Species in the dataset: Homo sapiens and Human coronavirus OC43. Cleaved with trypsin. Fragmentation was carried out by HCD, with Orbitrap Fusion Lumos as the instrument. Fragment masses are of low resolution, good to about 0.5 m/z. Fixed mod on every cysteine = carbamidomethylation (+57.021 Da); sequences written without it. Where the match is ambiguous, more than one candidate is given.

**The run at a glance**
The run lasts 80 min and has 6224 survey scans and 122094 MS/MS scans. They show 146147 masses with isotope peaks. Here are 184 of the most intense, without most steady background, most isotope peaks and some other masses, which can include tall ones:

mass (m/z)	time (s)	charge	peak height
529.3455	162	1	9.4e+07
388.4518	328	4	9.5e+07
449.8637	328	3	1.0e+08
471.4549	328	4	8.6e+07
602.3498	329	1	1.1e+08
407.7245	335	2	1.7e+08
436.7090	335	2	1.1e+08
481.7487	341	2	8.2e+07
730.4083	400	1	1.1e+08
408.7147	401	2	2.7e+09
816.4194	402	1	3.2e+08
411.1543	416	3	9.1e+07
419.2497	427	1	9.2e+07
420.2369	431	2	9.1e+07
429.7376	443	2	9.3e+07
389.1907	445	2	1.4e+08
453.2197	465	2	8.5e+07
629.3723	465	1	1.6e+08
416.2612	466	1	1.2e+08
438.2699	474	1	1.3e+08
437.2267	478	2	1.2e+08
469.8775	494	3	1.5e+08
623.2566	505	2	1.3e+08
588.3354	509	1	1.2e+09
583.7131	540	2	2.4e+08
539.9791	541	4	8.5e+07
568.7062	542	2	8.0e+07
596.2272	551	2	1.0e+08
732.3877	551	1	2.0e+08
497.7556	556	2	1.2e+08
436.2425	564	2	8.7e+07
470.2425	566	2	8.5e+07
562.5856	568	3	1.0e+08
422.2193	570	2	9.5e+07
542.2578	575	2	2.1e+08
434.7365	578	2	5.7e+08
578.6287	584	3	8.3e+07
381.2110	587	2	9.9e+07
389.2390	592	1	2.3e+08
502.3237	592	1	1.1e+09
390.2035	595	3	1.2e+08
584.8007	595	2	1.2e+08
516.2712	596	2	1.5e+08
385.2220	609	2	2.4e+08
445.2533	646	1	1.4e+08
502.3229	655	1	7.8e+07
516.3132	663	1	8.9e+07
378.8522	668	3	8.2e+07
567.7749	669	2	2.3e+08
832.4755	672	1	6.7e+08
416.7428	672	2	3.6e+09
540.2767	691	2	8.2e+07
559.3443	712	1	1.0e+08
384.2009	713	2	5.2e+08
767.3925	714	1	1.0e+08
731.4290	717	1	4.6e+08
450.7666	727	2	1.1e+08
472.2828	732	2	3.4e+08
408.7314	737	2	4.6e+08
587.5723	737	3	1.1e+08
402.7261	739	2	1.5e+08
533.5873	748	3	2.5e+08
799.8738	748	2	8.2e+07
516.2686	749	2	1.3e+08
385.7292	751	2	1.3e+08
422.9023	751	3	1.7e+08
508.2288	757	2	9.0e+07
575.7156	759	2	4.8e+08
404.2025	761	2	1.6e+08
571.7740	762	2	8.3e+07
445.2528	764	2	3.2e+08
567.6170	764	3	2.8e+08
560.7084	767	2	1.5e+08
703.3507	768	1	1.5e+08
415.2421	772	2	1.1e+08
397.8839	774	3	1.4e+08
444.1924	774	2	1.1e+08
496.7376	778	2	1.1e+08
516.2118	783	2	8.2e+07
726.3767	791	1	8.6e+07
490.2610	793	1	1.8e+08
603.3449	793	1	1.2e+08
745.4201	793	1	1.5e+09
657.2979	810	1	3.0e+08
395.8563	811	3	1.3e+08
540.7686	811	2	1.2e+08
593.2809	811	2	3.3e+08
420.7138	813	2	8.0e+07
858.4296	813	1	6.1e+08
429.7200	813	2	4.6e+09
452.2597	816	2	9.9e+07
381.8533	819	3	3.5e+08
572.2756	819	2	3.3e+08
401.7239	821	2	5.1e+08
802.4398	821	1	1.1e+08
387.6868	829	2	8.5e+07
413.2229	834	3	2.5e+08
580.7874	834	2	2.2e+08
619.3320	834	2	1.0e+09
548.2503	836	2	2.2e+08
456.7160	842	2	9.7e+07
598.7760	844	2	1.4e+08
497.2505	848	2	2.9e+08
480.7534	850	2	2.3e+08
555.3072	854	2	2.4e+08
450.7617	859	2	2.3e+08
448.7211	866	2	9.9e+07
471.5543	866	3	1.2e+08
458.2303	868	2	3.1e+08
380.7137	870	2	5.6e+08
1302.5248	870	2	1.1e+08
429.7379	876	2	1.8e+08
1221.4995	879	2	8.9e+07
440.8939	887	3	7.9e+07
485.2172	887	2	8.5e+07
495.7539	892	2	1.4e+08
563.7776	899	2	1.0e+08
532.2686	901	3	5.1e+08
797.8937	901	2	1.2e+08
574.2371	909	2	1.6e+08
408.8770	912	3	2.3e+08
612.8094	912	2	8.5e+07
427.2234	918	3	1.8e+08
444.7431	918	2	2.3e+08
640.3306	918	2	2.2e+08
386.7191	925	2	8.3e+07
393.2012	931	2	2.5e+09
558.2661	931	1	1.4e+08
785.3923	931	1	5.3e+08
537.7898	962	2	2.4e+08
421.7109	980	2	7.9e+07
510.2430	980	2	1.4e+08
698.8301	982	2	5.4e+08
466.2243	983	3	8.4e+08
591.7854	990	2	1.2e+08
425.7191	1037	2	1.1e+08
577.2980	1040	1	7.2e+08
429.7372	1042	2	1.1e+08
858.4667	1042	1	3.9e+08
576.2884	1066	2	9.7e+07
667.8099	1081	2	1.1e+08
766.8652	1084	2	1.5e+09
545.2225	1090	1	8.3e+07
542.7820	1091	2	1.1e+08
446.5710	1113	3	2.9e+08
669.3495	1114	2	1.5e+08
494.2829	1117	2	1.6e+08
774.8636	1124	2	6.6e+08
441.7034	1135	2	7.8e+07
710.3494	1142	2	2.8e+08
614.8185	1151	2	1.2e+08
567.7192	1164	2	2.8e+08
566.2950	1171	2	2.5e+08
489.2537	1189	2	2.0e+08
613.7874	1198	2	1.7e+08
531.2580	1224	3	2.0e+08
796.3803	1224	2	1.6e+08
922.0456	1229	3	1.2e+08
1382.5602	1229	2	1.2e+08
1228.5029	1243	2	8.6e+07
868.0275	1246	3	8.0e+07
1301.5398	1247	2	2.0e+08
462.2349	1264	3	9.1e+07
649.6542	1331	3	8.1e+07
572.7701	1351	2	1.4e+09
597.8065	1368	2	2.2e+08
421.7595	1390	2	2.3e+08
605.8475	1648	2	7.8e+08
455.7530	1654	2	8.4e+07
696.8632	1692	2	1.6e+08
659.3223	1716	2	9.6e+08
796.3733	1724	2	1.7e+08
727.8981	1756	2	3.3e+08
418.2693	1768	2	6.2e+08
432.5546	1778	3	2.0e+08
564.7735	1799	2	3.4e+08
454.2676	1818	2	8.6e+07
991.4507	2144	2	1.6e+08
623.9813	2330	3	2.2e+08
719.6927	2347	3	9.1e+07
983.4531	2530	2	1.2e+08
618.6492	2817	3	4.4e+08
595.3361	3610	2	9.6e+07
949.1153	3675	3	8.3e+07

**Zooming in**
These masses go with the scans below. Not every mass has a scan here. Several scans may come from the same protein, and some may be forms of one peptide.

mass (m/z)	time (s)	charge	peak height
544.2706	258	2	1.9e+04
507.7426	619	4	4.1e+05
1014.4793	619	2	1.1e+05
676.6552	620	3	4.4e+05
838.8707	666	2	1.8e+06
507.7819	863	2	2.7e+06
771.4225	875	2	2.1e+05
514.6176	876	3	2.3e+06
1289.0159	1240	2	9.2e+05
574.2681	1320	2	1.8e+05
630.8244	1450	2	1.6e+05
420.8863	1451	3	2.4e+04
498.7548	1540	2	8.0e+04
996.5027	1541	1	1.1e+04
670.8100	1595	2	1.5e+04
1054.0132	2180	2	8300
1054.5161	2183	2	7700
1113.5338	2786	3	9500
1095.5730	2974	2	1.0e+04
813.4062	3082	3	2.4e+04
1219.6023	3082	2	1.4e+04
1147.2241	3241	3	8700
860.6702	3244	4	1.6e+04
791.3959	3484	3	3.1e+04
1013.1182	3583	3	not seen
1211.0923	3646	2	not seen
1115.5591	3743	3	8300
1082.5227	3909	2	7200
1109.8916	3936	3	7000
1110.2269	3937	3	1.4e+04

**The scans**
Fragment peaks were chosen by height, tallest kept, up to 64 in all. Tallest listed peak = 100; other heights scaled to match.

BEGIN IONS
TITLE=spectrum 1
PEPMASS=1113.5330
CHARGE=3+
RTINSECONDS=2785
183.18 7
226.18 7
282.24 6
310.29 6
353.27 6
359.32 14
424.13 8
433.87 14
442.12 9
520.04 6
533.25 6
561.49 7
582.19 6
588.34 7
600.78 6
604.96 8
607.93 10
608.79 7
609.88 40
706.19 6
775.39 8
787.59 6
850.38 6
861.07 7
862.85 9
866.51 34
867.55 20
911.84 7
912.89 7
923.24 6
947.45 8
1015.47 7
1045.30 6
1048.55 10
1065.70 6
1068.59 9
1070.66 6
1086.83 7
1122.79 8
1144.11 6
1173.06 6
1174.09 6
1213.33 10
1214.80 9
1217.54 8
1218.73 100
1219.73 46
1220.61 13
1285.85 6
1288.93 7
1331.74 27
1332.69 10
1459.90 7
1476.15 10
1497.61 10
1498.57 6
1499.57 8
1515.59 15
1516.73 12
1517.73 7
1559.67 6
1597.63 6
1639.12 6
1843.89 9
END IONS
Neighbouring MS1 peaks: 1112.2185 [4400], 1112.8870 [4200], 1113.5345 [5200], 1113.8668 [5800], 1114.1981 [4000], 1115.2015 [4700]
Ion assignments:
mz,ion
359.32,y3 +PSR
866.51,y8
433.87,y8^2
561.49,y11^2 +GPT
1218.73,y12 +P
1217.54,b12
1285.85,b25^2
1068.59,b11-18
867.55,y8 isotope
1219.73,y12 isotope
Likeliest peptide: TSSDSALHTSVMN[Deamidated]PSPQDTYPGPTPPSILPSR (very weak, 15%); else TSSDSALHTSVMNPSPQ[Deamidated]DTYPGPTPPSILPSR (very weak, 15%); else TSSDSALHTSVMNPSPQDTYPGPTPPSILPSR picked at isotope +1 (very weak, 10%)
From: CREB-regulated transcription coactivator 2 (CRTC2, Q53ET0), if the peptide is right

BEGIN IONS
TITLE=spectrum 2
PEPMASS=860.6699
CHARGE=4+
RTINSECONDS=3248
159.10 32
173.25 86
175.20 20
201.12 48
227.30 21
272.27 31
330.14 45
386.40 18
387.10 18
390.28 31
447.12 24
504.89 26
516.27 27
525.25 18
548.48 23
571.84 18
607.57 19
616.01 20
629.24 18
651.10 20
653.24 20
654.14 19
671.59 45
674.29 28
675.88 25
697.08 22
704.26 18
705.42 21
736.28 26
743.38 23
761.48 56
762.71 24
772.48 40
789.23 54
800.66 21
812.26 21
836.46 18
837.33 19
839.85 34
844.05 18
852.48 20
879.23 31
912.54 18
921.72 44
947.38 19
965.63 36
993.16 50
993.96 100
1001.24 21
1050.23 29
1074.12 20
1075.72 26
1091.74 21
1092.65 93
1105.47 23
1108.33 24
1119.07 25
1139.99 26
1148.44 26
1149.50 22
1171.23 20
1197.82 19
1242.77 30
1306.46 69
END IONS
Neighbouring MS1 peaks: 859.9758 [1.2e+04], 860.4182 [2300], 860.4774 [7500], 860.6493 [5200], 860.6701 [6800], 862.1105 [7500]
Ion assignments:
mz,ion
674.29,y6
761.48,y7 +S
1108.33,y10 +PLH
736.28,y13^2 +FQ[Deamidated]S
836.46,y15^2 +AE
921.72,y17^2 +GL
993.96,y19^2 +GS
1050.23,y20^2 +I
1171.23,y22^2 +NQ
789.23,b8
607.57,b12^2
671.59,b13^2 +Q
447.12,y4-17 or a4
743.38,y7-18 or y21^3
Likeliest peptide: SSHYGGSLPNVNQIGSGLAEFQ[Deamidated]SPLHSPLDSSR (moderate, 75%)
From: CREB-regulated transcription coactivator 2 (CRTC2, Q53ET0), if the peptide is right

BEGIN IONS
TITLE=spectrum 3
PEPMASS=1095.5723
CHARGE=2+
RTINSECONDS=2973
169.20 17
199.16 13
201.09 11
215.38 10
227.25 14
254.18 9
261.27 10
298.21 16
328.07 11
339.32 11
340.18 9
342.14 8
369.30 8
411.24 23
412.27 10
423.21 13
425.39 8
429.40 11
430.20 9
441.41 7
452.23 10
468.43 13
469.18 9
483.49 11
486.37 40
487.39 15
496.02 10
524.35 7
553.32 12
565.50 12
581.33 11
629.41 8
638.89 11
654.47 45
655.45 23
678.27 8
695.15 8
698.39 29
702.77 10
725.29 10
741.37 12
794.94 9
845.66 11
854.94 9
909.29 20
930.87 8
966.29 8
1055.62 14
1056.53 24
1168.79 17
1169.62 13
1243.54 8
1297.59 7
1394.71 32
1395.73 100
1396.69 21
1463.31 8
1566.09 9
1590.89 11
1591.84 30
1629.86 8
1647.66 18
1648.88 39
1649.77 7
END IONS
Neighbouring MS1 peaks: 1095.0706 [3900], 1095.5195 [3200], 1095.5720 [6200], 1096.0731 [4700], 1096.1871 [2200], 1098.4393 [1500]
Ion assignments:
mz,ion
261.27,y2 +NK
486.37,y4 +PQ
654.47,y6 +PA
1055.62,y11
1168.79,y12 +I
1297.59,y13 +E
1394.71,y14 +P
1590.89,y16 +PV
429.40,b4
468.43,y4-18
1629.86,y17-18
411.24,b4-18
524.35,b5-18
581.33,b6-18
201.09,a2
487.39,y4 isotope
655.45,y6 isotope
1169.62,y12 isotope
Likeliest peptide: LDVTLGPVPEIGGSEAPAPQNK picked at isotope +1 (moderate, 80%)
From: Probable rRNA-processing protein EBP2 (EBNA1BP2, Q99848), if the peptide is right

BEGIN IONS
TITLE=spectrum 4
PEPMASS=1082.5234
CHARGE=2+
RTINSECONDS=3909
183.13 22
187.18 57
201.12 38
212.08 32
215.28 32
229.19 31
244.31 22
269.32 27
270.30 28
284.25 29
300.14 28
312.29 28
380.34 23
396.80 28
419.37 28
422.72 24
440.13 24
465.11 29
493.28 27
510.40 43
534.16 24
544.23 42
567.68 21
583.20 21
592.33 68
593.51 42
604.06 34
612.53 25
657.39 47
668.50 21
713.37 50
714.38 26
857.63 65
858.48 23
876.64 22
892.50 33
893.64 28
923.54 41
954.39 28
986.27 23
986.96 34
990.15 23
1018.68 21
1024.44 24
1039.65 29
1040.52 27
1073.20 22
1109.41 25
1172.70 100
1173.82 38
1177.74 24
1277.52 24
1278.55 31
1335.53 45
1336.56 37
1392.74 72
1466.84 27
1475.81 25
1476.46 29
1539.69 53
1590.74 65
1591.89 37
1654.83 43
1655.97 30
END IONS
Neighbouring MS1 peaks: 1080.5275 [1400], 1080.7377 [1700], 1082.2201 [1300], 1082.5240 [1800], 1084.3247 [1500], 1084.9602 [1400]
Ion assignments:
mz,ion
544.23,y4
657.39,y5 +L
857.63,y7 +SL
1172.70,y9 +WE
1335.53,y10 +Y
668.50,y10^2
1392.74,y11 +G
1539.69,y12 +M[Oxidation]
1654.83,y13 +D
990.15,y16^2 +PNL
1018.68,y17^2 +G
510.40,b6
270.30,y2-18
380.34,b5-17
493.28,b6-17
858.48,y7 isotope
1173.82,y9 isotope
1336.56,y10 isotope
1655.97,y13 isotope
Likeliest peptide: AGGPNLDM[Oxidation]GYWESLLQQLR (very strong, 99%)
From: Splicing factor Cactin (CACTIN, Q8WUQ7)

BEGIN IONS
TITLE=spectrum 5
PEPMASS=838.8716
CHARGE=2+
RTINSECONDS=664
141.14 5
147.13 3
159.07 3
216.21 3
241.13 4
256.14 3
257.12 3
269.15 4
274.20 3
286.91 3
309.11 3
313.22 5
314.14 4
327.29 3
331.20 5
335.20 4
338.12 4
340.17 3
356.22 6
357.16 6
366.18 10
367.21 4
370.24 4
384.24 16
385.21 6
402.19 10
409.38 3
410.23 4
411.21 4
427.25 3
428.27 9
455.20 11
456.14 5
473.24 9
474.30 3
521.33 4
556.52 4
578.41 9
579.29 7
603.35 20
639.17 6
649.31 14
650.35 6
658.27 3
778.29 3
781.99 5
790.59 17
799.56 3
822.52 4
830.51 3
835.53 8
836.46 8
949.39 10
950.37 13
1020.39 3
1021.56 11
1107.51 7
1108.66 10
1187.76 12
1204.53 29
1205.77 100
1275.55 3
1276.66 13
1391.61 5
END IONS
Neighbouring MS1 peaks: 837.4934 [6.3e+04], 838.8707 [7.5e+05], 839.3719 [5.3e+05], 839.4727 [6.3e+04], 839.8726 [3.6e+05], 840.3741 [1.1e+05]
Ion assignments:
mz,ion
147.13,y1 +K
335.20,y3 +ST
521.33,y5 +GE
578.41,y6 +G
649.31,y7 +A
778.29,y8 +E
835.53,y9 +G
949.39,y10 +N
1020.39,y11 +A
1107.51,y12 +S
1204.53,y13 +P
1275.55,y14 +A
402.19,b5
473.24,b6 +A
269.15,b4-18
384.24,b5-18
455.20,b6-18
474.30,b6 isotope
650.35,y7 isotope
Likeliest peptide: AGGTDAPSANGEAGGESTK (very strong, 99%)
From: DnaJ homolog subfamily B member 12 (DNAJB12, Q9NXW2)

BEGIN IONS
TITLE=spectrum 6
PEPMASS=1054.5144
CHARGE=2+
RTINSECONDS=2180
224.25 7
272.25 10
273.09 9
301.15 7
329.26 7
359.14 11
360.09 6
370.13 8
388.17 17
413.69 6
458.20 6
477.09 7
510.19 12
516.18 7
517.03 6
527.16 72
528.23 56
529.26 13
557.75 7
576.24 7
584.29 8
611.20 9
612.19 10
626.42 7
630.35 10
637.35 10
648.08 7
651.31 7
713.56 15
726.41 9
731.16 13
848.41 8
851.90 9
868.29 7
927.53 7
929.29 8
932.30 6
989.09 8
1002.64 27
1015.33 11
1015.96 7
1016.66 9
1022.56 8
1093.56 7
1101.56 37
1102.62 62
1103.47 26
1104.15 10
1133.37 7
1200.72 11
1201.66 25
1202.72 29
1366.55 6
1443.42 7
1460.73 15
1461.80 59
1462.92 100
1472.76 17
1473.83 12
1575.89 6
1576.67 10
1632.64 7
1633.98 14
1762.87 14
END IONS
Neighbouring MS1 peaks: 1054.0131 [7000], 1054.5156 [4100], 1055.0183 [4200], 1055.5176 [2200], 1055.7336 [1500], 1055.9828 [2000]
Ion assignments:
mz,ion
272.25,y2 +PR
359.14,y3 +S
527.16,y5 +PA
626.42,y6 +V
713.56,y7 +S
927.53,y9 +TL
1101.56,y11 +SS
1200.72,y12 +V
1460.73,y14 +PY
731.16,y14^2
1575.89,y15 +N[Deamidated]
1632.64,y16 +G
648.08,b7
510.19,y5-17
329.26,b4-18
458.20,b5-18
516.18,b6-17
630.35,b7-18
Likeliest peptide: TSASEGN[Deamidated]PYVSSTLSVPASPR (very weak, 35%)
From: Pleckstrin homology-like domain family B member 2 (PHLDB2, Q86SQ0), if the peptide is right

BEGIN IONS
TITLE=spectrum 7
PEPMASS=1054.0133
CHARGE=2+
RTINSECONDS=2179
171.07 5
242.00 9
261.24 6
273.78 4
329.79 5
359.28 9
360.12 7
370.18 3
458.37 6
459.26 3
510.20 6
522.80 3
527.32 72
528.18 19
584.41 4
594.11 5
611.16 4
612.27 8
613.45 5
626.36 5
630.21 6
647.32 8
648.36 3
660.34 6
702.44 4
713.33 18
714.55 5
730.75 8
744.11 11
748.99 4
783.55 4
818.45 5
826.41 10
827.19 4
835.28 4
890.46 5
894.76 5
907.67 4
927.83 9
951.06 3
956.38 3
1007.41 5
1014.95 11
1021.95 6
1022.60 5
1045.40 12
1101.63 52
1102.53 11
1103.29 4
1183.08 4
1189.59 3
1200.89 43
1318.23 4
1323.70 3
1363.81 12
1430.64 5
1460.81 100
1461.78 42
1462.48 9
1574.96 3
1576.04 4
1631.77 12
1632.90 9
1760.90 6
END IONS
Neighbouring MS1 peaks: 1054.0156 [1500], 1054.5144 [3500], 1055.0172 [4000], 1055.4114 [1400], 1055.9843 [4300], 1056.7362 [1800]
Ion assignments:
mz,ion
359.28,y3 +SPR
527.32,y5 +PA
626.36,y6 +V
713.33,y7 +S
826.41,y8 +L
927.83,y9 +T
1101.63,y11 +SS
1200.89,y12 +V
1363.81,y13 +Y
1460.81,y14 +P
730.75,y14^2
1574.96,y15 +N
1631.77,y16 +G
1760.90,y17 +E
647.32,b7
744.11,b8 +P
907.67,b9 +Y
510.20,y5-17
171.07,b2-18
242.00,b3-18
458.37,b5-18
630.21,b7-17
890.46,b9-17
1045.40,prec-18^2
528.18,y5 isotope
648.36,b7 isotope
1102.53,y11 isotope
1461.78,y14 isotope
1576.04,y15 isotope
1632.90,y16 isotope
Likeliest peptide: TSASEGNPYVSSTLSVPASPR (very strong, 99%)
From: Pleckstrin homology-like domain family B member 2 (PHLDB2, Q86SQ0)

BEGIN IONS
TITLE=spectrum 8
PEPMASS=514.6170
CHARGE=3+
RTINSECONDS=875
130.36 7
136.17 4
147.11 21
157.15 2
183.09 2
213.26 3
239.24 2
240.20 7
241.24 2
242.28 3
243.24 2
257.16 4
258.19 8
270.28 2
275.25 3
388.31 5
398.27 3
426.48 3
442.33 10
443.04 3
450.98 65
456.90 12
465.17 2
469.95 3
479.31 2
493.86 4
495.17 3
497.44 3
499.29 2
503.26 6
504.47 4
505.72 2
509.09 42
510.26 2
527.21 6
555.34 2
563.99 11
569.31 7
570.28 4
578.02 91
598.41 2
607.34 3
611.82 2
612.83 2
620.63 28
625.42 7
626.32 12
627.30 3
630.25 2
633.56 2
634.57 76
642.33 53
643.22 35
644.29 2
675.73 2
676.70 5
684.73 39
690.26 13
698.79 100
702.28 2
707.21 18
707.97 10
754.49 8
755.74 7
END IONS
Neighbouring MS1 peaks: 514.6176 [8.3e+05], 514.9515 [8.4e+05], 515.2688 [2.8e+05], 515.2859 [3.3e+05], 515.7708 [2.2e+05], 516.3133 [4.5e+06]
Ion assignments:
mz,ion
147.11,y1 +K
275.25,y2 +Q
388.31,y3 +L
450.98,y7^2
270.28,b2 +RI
398.27,b3 +Q
527.21,b4 +E
642.33,b5 +D
456.90,b7^2 +NR
578.02,b9^2 +LE
634.57,b10^2 +L
698.79,b11^2 +Q
563.99,y9-18^2
242.28,a2
Likeliest peptide: RIQEDNRLELQK (very strong, 99%)
From: Splicing factor Cactin (CACTIN, Q8WUQ7)

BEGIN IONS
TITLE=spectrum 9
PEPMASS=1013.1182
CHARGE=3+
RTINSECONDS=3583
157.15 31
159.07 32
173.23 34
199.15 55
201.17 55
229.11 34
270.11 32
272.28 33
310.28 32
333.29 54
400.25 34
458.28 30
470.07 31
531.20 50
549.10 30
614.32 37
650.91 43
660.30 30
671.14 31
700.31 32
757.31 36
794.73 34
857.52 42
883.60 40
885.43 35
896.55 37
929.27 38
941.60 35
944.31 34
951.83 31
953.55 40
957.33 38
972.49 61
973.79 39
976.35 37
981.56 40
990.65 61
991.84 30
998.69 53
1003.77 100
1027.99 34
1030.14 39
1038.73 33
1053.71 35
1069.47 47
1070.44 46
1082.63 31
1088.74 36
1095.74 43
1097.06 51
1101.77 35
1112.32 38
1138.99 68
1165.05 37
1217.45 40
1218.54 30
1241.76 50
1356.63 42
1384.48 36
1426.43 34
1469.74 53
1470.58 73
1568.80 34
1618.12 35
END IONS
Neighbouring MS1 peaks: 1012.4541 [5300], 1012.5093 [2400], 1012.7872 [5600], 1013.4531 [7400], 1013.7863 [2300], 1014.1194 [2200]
Ion assignments:
mz,ion
333.29,y3 +ADK
1241.76,y11
458.28,y12^3 +M
700.31,b6
757.31,b7 +G
1027.99,b19^2
1469.74,y13 or b14
1568.80,y14 or b15
Likeliest peptide: VPN[Deamidated]DCLGEALINGDVPMEEATDFSEADK (weak, 60%); else VPNDCLGEALINGDVPMEEATDFSEADK picked at isotope +1 (very weak, 10%); else VPNDCLGEALIN[Deamidated]GDVPMEEATDFSEADK (very weak, 10%)
From: Serine/threonine-protein kinase D2 (PRKD2, Q9BZL6)

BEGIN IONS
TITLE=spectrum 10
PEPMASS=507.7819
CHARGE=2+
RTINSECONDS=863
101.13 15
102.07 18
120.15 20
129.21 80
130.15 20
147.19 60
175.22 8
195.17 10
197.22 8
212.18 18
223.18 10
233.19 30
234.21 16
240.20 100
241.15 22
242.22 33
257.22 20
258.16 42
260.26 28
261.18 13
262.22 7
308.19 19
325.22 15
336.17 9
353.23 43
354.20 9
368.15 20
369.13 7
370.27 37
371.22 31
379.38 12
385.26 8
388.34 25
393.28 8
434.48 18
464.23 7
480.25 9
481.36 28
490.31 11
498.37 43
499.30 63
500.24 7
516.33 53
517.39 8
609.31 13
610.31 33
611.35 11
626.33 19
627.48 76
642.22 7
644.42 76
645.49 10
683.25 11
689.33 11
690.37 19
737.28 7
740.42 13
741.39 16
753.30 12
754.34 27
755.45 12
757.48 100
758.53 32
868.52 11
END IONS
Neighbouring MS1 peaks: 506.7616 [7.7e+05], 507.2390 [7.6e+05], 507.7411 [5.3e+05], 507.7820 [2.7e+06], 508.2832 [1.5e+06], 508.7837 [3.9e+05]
Ion assignments:
mz,ion
147.19,y1 +K
260.26,y2 +L
388.34,y3 +Q
516.33,y4 +Q
644.42,y5 +Q
757.48,y6 +L
379.38,y6^2
258.16,b2 +EQ
627.48,b5 +LQQ
868.52,b7 +QL
129.21,y1-18
242.22,y2-18
370.27,y3-18
240.20,b2-18
353.23,b3-18
481.36,b4-18
609.31,b5-18
610.31,b5-17
737.28,b6-18
102.07,a1
517.39,y4 isotope
611.35,b5-17 isotope
645.49,y5 isotope
758.53,y6 isotope
Likeliest peptide: EQLQQQLK (very strong, 99%)
From: Pleckstrin homology-like domain family B member 2 (PHLDB2, Q86SQ0)

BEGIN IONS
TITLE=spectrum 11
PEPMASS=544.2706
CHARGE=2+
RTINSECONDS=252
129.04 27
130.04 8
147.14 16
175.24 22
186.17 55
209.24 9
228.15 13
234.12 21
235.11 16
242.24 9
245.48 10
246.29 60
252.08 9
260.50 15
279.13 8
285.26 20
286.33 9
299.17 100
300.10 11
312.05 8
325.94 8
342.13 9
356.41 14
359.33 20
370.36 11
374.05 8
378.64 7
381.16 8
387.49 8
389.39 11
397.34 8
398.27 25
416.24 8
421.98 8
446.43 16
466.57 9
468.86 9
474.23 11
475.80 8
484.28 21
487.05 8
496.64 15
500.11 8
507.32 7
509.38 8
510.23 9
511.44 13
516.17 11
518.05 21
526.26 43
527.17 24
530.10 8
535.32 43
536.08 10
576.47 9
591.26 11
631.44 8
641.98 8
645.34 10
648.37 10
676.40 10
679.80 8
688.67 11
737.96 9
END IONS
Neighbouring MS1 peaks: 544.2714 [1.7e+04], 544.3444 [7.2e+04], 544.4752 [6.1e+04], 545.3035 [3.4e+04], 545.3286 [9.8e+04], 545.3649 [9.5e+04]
Ion assignments: no assignments
Likeliest peptide: no confident match

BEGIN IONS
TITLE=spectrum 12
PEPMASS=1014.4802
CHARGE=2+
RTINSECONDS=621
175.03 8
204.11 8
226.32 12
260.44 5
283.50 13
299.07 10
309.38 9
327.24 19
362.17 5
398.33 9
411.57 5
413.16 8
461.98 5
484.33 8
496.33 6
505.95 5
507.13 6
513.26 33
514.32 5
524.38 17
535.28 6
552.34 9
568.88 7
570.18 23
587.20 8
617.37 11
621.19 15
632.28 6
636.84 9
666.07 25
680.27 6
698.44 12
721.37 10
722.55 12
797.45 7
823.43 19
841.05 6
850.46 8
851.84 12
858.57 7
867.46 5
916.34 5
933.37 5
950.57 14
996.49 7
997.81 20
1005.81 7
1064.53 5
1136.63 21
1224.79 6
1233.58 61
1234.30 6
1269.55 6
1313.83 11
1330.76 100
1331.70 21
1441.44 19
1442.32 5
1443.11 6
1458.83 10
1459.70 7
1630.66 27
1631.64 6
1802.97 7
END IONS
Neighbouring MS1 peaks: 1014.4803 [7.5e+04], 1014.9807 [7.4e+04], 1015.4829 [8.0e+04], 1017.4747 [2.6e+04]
Ion assignments:
mz,ion
175.03,y1 +R
413.16,y3 +TH
484.33,y4 +A
621.19,y5 +H
722.55,y6 +T
823.43,y7 +T
1136.63,y10 +PTD
568.88,y10^2
1233.58,y11 +P
617.37,y11^2
1330.76,y12 +P
666.07,y12^2
1458.83,y13 +Q
1630.66,y15 +GD
851.84,y16^2 +A
1802.97,y17 +T
226.32,b2 +PQ
327.24,b3 +T
398.33,b4 +A
570.18,b6 +GD
698.44,b7 +Q
1313.83,y12-17
309.38,b3-18
552.34,b6-18
680.27,b7-18
299.07,a3
1331.70,y12 isotope
1459.70,y13 isotope
1631.64,y15 isotope
Likeliest peptide: PQTAGDQPPPTDTTHATHR (very strong, 99%)
From: DnaJ homolog subfamily B member 12 (DNAJB12, Q9NXW2)

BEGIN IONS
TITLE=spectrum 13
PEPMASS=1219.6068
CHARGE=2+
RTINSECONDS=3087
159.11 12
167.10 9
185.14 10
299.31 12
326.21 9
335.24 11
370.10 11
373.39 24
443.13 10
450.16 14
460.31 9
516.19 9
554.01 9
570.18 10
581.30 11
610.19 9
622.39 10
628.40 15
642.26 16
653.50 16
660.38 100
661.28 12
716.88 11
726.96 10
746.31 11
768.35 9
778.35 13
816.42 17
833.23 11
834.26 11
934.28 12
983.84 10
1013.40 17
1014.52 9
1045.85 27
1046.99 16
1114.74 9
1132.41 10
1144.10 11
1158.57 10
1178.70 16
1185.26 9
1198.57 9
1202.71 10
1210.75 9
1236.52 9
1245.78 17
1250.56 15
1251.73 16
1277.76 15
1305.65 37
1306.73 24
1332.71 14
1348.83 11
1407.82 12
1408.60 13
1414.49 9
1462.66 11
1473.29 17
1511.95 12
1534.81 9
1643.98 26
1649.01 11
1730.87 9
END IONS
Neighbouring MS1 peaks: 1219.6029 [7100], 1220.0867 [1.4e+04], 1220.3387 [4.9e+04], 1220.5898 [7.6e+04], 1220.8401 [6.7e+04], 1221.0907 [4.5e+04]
Ion assignments:
mz,ion
450.16,y4
660.38,y6 +PL
816.42,y8 +GV
1158.57,y11 +ITQ
1245.78,y12 +S
1332.71,y13 +S
1643.98,y16 +PTL
1730.87,y17 +S
460.31,b4
443.13,b4-17
778.35,b7-17
335.24,y3 or a3
1210.75,prec-18^2
661.28,y6 isotope
Likeliest peptide: QFSPTM[Oxidation]SPTLSSITQGVPLDTSK (very strong, 99%)
From: CREB-regulated transcription coactivator 2 (CRTC2, Q53ET0)

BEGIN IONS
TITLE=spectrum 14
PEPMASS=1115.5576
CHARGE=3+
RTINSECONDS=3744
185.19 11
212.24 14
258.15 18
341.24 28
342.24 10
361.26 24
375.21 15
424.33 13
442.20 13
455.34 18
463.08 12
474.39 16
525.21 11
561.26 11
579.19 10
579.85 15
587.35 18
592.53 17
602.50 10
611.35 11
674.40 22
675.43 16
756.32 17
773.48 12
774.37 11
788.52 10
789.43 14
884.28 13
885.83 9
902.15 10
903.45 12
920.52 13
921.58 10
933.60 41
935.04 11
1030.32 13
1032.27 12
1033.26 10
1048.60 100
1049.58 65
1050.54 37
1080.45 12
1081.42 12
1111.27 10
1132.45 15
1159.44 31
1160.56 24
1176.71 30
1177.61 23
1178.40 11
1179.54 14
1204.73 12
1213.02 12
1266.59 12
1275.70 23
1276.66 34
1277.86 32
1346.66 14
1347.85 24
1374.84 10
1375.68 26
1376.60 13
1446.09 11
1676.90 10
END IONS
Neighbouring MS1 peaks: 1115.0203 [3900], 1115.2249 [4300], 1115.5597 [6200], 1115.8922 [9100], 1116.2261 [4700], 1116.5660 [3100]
Ion assignments:
mz,ion
361.26,y3 +TLK
474.39,y4 +L
587.35,y5 +L
674.40,y6 +S
789.43,y7 +N[Deamidated]
1049.58,y9 +PY
1177.61,y10 +Q
1276.66,y11 +V
1375.68,y12 +V
1676.90,y15 +SDV
341.24,b3 +LVQ
442.20,b4 +T
903.45,y16-18^2
424.33,b4-18
773.48,b7-18
920.52,b8-18
185.19,a2
921.58,b8-18 isotope
1050.54,y9 isotope
1376.60,y12 isotope
Likeliest peptide: LVQTYSVFPNQDEM[Oxidation]SDVVVQPYN[Deamidated]SLLTLK (moderate, 70%); else LVQTYSVFPNQDEM[Oxidation]SDVVVQ[Deamidated]PYNSLLTLK (very weak, 5%)
From: Tubulin gamma-1 chain (TUBG1, P23258), if the peptide is right

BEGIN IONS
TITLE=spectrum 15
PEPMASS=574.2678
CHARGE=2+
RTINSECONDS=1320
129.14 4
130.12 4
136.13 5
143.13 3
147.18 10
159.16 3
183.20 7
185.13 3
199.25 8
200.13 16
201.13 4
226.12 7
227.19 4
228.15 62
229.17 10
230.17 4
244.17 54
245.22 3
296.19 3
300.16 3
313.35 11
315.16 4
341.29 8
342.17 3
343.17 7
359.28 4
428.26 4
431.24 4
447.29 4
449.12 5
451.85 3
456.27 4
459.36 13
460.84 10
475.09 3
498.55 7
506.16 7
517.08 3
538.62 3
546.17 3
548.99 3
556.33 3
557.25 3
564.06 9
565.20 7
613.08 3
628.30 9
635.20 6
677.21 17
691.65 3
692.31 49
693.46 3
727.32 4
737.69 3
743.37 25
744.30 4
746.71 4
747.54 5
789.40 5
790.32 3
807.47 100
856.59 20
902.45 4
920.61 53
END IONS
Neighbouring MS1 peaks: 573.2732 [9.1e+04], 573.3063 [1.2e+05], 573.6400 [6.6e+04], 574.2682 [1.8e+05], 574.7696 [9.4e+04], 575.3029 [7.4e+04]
Ion assignments:
mz,ion
147.18,y1 +K
244.17,y2 +P
359.28,y3 +D
506.16,y4 +M[Oxidation]
635.20,y5 +E
692.31,y6 +G
807.47,y7 +D
920.61,y8 +L
460.84,y8^2
228.15,b3 +GGI
341.29,b4 +L
456.27,b5 +D
129.14,y1-18
226.12,y2-18
902.45,y8-18
200.13,a3
313.35,a4
693.46,y6 isotope
Likeliest peptide: GGILDGEM[Oxidation]DPK (very strong, 99%)
From: CREB-regulated transcription coactivator 2 (CRTC2, Q53ET0)

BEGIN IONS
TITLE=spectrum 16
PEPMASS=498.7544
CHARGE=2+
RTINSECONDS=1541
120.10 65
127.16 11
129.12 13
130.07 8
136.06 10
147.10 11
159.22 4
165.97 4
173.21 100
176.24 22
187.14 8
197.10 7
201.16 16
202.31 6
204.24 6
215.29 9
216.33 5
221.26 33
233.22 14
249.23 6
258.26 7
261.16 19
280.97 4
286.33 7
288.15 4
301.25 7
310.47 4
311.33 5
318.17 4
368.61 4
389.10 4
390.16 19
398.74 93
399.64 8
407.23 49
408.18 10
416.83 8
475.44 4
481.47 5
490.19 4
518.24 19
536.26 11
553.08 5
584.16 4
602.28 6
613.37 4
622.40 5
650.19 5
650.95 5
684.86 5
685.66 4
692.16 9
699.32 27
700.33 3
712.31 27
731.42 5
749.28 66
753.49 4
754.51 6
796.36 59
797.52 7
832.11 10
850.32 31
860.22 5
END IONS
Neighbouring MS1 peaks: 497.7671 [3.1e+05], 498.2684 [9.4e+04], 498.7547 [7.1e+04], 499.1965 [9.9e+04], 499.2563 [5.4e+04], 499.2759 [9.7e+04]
Ion assignments:
mz,ion
147.10,y1 +K
407.23,y3 +PY
536.26,y4 +E
699.32,y5 +Y
796.36,y6 +P
398.74,y6^2
201.16,b2 +SL
850.32,b7
129.12,y1-18
390.16,y3-17
518.24,y4-18
173.21,a2
136.06,imm. Y
408.18,y3 isotope
700.33,y5 isotope
797.52,y6 isotope
Likeliest peptide: SLPYEPYK (very strong, 99%)
From: Macrophage immunometabolism regulator (MACIR, Q96GV9)

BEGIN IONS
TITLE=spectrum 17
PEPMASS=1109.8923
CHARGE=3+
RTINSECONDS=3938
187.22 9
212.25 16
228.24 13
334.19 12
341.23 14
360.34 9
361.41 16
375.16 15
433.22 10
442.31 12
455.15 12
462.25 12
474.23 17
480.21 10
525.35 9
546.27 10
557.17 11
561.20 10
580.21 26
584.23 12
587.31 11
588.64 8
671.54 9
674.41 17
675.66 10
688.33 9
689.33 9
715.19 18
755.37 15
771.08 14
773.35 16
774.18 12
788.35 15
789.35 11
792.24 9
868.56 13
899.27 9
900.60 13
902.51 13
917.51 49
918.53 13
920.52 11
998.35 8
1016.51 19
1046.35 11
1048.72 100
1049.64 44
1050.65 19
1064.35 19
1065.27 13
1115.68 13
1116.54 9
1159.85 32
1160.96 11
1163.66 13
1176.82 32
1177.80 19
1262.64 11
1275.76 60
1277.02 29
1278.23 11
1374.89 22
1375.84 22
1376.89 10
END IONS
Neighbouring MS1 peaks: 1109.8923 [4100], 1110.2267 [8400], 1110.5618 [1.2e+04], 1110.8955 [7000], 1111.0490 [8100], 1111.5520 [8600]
Ion assignments:
mz,ion
361.41,y3 +TLK
474.23,y4 +L
788.35,y7 +NSL
1048.72,y9 +PY
1176.82,y10 +Q
1275.76,y11 +V
1374.89,y12 +V
341.23,b3 +LVQ
442.31,b4 +T
773.35,b7-18
920.52,b8-18
587.31,y5 or b5-18
674.41,y6 or b6-18
1049.64,y9 isotope
1177.80,y10 isotope
1375.84,y12 isotope
Likeliest peptide: LVQTYSVFPNQDEMSDVVVQPYNSLLTLK (strong, 90%)
From: Tubulin gamma-1 chain (TUBG1, P23258)

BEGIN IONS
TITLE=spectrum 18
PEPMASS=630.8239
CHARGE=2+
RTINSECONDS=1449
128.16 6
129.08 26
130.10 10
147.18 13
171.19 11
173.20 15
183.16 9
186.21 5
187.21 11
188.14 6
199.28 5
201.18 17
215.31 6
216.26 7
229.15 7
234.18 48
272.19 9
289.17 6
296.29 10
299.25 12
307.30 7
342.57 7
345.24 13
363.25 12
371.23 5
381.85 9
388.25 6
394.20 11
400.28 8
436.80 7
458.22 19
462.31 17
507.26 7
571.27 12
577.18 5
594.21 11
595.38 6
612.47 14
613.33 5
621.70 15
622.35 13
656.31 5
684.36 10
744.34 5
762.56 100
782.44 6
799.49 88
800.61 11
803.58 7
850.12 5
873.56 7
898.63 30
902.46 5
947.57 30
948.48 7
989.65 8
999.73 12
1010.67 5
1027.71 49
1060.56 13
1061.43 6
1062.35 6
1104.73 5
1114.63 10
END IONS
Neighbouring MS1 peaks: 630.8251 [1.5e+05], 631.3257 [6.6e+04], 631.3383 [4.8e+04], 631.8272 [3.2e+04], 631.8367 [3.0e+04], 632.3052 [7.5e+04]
Ion assignments:
mz,ion
147.18,y1 +K
234.18,y2 +S
363.25,y3 +E
462.31,y4 +V
289.17,y5^2 +D
803.58,y7 +LL
989.65,y9 +AD
1104.73,y10 +D
272.19,b2 +RD
458.22,b4 +AD
571.27,b5 +L
684.36,b6 +L
799.49,b7 +D
400.28,b7^2
898.63,b8 +V
1027.71,b9 +E
1114.63,b10 +S
216.26,y2-18
345.24,y3-18
782.44,b7-17
1010.67,b9-17
129.08,a1 or y1-18
621.70,prec-18^2
800.61,b7 isotope
Likeliest peptide: RDADLLDVESK (very strong, 99%)
From: Pleckstrin homology-like domain family B member 2 (PHLDB2, Q86SQ0)

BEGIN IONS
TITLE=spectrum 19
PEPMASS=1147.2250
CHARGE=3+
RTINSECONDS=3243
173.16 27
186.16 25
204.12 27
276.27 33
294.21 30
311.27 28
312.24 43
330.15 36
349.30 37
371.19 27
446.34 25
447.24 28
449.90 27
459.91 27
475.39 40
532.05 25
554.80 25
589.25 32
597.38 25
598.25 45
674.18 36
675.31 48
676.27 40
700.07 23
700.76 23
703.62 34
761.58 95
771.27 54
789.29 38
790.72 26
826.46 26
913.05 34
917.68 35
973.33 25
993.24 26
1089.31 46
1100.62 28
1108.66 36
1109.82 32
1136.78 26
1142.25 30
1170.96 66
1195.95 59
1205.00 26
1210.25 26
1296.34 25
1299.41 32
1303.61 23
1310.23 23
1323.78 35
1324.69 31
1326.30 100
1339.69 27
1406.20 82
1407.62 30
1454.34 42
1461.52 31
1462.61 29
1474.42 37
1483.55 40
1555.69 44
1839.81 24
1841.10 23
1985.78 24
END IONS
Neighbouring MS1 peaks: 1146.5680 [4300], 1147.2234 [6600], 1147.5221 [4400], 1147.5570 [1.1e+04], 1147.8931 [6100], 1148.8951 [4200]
Ion assignments:
mz,ion
349.30,y3 +SSR
674.18,y6 +PLD
761.58,y7 +S
449.90,y8^2 +H
1108.66,y10 +PL
554.80,y10^2
1195.95,y11 +S
1323.78,y12 +Q
1841.10,y17
993.24,y19^2 +GS
1170.96,y22^2 +NQI
1454.34,y28^2
312.24,b3 +SSH
475.39,b4 +Y
589.25,b6 +GG
789.29,b8 +SL
1839.81,b19
1339.69,b26^2
446.34,y4-18
294.21,b3-18
447.24,y4-17 or a4
1089.31,y31^3 or b32^3
1324.69,y12 isotope
Likeliest peptide: SSHYGGSLPNVNQIGSGLAEFQSPLHSPLDSSR picked at isotope +1 (very weak, 35%); else SSHYGGSLPNVNQIGSGLAEFQ[Deamidated]SPLHSPLDSSR (very weak, 25%); else SSHYGGSLPN[Deamidated]VNQIGSGLAEFQSPLHSPLDSSR (very weak, 10%); else SSHYGGSLPNVNQ[Deamidated]IGSGLAEFQSPLHSPLDSSR (very weak, 5%)
From: CREB-regulated transcription coactivator 2 (CRTC2, Q53ET0), if the peptide is right

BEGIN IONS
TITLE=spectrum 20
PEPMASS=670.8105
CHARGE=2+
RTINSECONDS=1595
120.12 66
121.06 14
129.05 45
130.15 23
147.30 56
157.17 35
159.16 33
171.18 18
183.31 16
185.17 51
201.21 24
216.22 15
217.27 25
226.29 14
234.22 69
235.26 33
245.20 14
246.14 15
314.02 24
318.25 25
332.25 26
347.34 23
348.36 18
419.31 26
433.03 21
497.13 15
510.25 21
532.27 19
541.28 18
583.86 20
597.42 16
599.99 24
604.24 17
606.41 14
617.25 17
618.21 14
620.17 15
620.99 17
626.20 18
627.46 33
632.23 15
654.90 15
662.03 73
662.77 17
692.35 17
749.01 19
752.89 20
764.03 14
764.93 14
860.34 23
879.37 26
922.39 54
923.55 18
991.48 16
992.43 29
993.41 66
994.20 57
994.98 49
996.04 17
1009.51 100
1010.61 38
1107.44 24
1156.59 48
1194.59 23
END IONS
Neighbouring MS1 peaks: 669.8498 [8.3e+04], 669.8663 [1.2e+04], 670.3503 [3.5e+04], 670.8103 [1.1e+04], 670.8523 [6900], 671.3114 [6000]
Ion assignments:
mz,ion
147.30,y1 +K
318.25,y3 +GN
532.27,y5 +VD
922.39,y9
1009.51,y10 +S
1156.59,y11 +F
627.46,y12^2 +P
185.17,b2 +SP
332.25,b3 +F
419.31,b4 +S
1194.59,b12
991.48,y10-18
157.17,a2
662.03,prec-18^2
120.12,imm. F
923.55,y9 isotope
1010.61,y10 isotope
Likeliest peptide: SPFSGTMTVDGNK (very strong, 99%)
From: Serine-rich coiled-coil domain-containing protein 2 (CCSER2, Q9H7U1)

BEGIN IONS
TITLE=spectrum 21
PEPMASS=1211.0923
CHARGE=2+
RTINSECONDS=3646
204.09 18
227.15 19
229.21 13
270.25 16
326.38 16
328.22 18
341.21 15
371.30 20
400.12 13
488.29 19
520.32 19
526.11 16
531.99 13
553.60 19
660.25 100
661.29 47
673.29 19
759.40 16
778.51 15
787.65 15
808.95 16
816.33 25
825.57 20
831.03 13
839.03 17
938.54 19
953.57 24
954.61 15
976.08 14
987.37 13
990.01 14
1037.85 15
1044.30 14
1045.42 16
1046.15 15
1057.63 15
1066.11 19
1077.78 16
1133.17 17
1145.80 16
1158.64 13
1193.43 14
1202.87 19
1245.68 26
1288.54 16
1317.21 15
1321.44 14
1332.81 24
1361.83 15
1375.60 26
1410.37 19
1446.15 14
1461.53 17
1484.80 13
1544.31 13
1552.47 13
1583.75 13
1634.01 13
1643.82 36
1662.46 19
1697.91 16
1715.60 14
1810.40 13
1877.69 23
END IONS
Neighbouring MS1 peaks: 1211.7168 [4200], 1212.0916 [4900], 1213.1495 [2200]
Against scan 13, the neutral mass is about 17.03 Da lighter. The peaks in common include that scan's y6, y8, y11, y12, y13 and y16.
Ion assignments:
mz,ion
660.25,y6
759.40,y7 +V
816.33,y8 +G
1045.42,y10 +TQ
1158.64,y11 +I
1245.68,y12 +S
1332.81,y13 +S
1643.82,y16 +PTL
1877.69,y18 +M[Oxidation]S
990.01,y19^2 +T
976.08,b9
328.22,b3-18
526.11,b5-18
673.29,b6-18
661.29,y6 isotope
Likeliest peptide: [Gln->pyro-Glu]-QFSPTM[Oxidation]SPTLSSITQGVPLDTSK (very strong, 99%)
From: CREB-regulated transcription coactivator 2 (CRTC2, Q53ET0)

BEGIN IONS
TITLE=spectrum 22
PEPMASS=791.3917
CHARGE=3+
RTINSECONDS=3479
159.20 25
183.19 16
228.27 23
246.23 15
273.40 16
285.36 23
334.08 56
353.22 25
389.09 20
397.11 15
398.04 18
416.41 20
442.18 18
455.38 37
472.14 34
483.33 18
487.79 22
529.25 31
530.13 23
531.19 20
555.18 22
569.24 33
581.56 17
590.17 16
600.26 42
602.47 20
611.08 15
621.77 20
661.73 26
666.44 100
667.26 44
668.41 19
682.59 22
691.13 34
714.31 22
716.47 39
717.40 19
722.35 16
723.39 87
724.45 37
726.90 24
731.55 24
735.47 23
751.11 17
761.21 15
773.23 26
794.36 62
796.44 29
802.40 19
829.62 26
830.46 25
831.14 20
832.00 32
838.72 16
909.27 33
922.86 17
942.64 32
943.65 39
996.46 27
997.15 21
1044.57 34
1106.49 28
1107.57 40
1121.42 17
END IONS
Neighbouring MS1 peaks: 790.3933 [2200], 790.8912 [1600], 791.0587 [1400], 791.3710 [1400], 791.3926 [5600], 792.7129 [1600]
Ion assignments:
mz,ion
472.14,y4
569.24,y5 +P
666.44,y6 +P
723.39,y7 +G
794.36,y8 +A
909.27,y9 +D
455.38,y9^2
996.46,y10 +S
922.86,y18^2
1107.57,y22^2
529.25,b6
600.26,b7 +A
398.04,b5-18 or y8^2
667.26,y6 isotope
724.45,y7 isotope
Likeliest peptide: ASGSLLAMWN[Deamidated]GSSLSDAGPPPISR (moderate, 65%); else ASGSLLAMWNGSSLSDAGPPPISR picked at isotope +1 (very weak, 25%)
From: Pleckstrin homology-like domain family B member 2 (PHLDB2, Q86SQ0)

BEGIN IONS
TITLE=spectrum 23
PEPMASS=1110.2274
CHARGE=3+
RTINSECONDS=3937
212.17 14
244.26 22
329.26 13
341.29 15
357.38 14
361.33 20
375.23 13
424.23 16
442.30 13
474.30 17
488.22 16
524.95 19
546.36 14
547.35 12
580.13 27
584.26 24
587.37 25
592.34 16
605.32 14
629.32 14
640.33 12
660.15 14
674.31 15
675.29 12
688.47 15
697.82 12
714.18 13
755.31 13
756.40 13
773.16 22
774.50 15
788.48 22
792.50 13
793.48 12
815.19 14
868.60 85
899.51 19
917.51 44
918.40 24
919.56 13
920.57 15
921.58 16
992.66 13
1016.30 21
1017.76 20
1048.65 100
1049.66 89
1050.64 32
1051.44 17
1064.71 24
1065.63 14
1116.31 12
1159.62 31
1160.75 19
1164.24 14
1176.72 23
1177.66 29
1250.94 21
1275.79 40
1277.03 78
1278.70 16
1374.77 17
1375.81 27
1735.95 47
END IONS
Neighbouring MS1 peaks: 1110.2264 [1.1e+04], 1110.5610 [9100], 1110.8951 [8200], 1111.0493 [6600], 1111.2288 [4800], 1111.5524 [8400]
Ion assignments:
mz,ion
361.33,y3 +TLK
474.30,y4 +L
788.48,y7 +NSL
1048.65,y9 +PY
524.95,y9^2
1176.72,y10 +Q
1275.79,y11 +V
1374.77,y12 +V
341.29,b3 +LVQ
442.30,b4 +T
605.32,b5 +Y
1278.70,b11
1159.62,y10-17
424.23,b4-18
774.50,b7-17
920.57,b8-18
921.58,b8-17
587.37,y5 or b5-18
674.31,b6-18 or y6
1160.75,y10-17 isotope
Likeliest peptide: LVQTYSVFPNQ[Deamidated]DEMSDVVVQPYNSLLTLK (very weak, 30%); else LVQTYSVFPN[Deamidated]QDEMSDVVVQPYNSLLTLK (very weak, 25%); else LVQTYSVFPNQDEMSDVVVQPYNSLLTLK picked at isotope +1 (very weak, 15%); else LVQTYSVFPNQDEMSDVVVQ[Deamidated]PYNSLLTLK (very weak, 5%)
From: Tubulin gamma-1 chain (TUBG1, P23258), if the peptide is right

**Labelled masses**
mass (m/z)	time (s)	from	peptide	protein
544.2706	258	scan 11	unknown	-
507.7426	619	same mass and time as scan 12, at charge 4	PQTAGDQPPPTDTTHATHR	DNAJB12
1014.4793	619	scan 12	PQTAGDQPPPTDTTHATHR	DNAJB12
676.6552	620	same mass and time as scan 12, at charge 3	PQTAGDQPPPTDTTHATHR	DNAJB12
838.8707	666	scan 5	AGGTDAPSANGEAGGESTK	DNAJB12
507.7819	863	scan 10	EQLQQQLK	PHLDB2
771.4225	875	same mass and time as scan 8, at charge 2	RIQEDNRLELQK	CACTIN
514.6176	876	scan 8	RIQEDNRLELQK	CACTIN
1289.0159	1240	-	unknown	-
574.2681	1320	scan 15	GGILDGEM[Oxidation]DPK	CRTC2
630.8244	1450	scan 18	RDADLLDVESK	PHLDB2
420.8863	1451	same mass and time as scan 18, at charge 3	RDADLLDVESK	PHLDB2
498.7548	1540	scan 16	SLPYEPYK	MACIR
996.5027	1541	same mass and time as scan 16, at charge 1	SLPYEPYK	MACIR
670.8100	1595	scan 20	SPFSGTMTVDGNK	CCSER2
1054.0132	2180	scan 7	TSASEGNPYVSSTLSVPASPR	PHLDB2
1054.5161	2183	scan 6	TSASEGN[Deamidated]PYVSSTLSVPASPR (only a guess)	PHLDB2, if the peptide is right
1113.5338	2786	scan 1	TSSDSALHTSVMN[Deamidated]PSPQDTYPGPTPPSILPSR (only a guess)	CRTC2, if the peptide is right
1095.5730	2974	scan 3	LDVTLGPVPEIGGSEAPAPQNK picked at isotope +1 (uncertain)	EBNA1BP2, if the peptide is right
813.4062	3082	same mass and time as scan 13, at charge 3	QFSPTM[Oxidation]SPTLSSITQGVPLDTSK	CRTC2
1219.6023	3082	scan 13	QFSPTM[Oxidation]SPTLSSITQGVPLDTSK	CRTC2
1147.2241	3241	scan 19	SSHYGGSLPNVNQIGSGLAEFQSPLHSPLDSSR picked at isotope +1 (only a guess)	CRTC2, if the peptide is right
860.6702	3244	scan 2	SSHYGGSLPNVNQIGSGLAEFQ[Deamidated]SPLHSPLDSSR (uncertain)	CRTC2, if the peptide is right
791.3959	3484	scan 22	ASGSLLAMWN[Deamidated]GSSLSDAGPPPISR (uncertain)	PHLDB2
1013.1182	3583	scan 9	VPN[Deamidated]DCLGEALINGDVPMEEATDFSEADK (modification uncertain)	PRKD2
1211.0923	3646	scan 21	[Gln->pyro-Glu]-QFSPTM[Oxidation]SPTLSSITQGVPLDTSK	CRTC2
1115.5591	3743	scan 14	LVQTYSVFPNQDEM[Oxidation]SDVVVQPYN[Deamidated]SLLTLK (uncertain)	TUBG1, if the peptide is right
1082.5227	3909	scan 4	AGGPNLDM[Oxidation]GYWESLLQQLR	CACTIN
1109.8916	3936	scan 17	LVQTYSVFPNQDEMSDVVVQPYNSLLTLK	TUBG1
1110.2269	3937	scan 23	LVQTYSVFPNQ[Deamidated]DEMSDVVVQPYNSLLTLK (only a guess)	TUBG1, if the peptide is right

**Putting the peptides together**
- Scans 4 and 8: 2 peptides of Splicing factor Cactin (CACTIN, Q8WUQ7). These scans cover residues 235-246 and 427-445 of its 758 residues.
- Scans 5 and 12: 2 peptides of DnaJ homolog subfamily B member 12 (DNAJB12, Q9NXW2). These scans cover residues 54-72 and 74-92 of its 375 residues.
- Scans 7, 10, 18 and 22: 4 peptides of Pleckstrin homology-like domain family B member 2 (PHLDB2, Q86SQ0). These scans cover residues 172-195, 316-336 and 702-720 of its 1253 residues. Scan 6 may belong here too.
- Scans 13, 15 and 21: 2 peptides of CREB-regulated transcription coactivator 2 (CRTC2, Q53ET0). These scans cover residues 202-212 and 454-476 of its 693 residues. Scans 1, 2 and 19 may belong here too.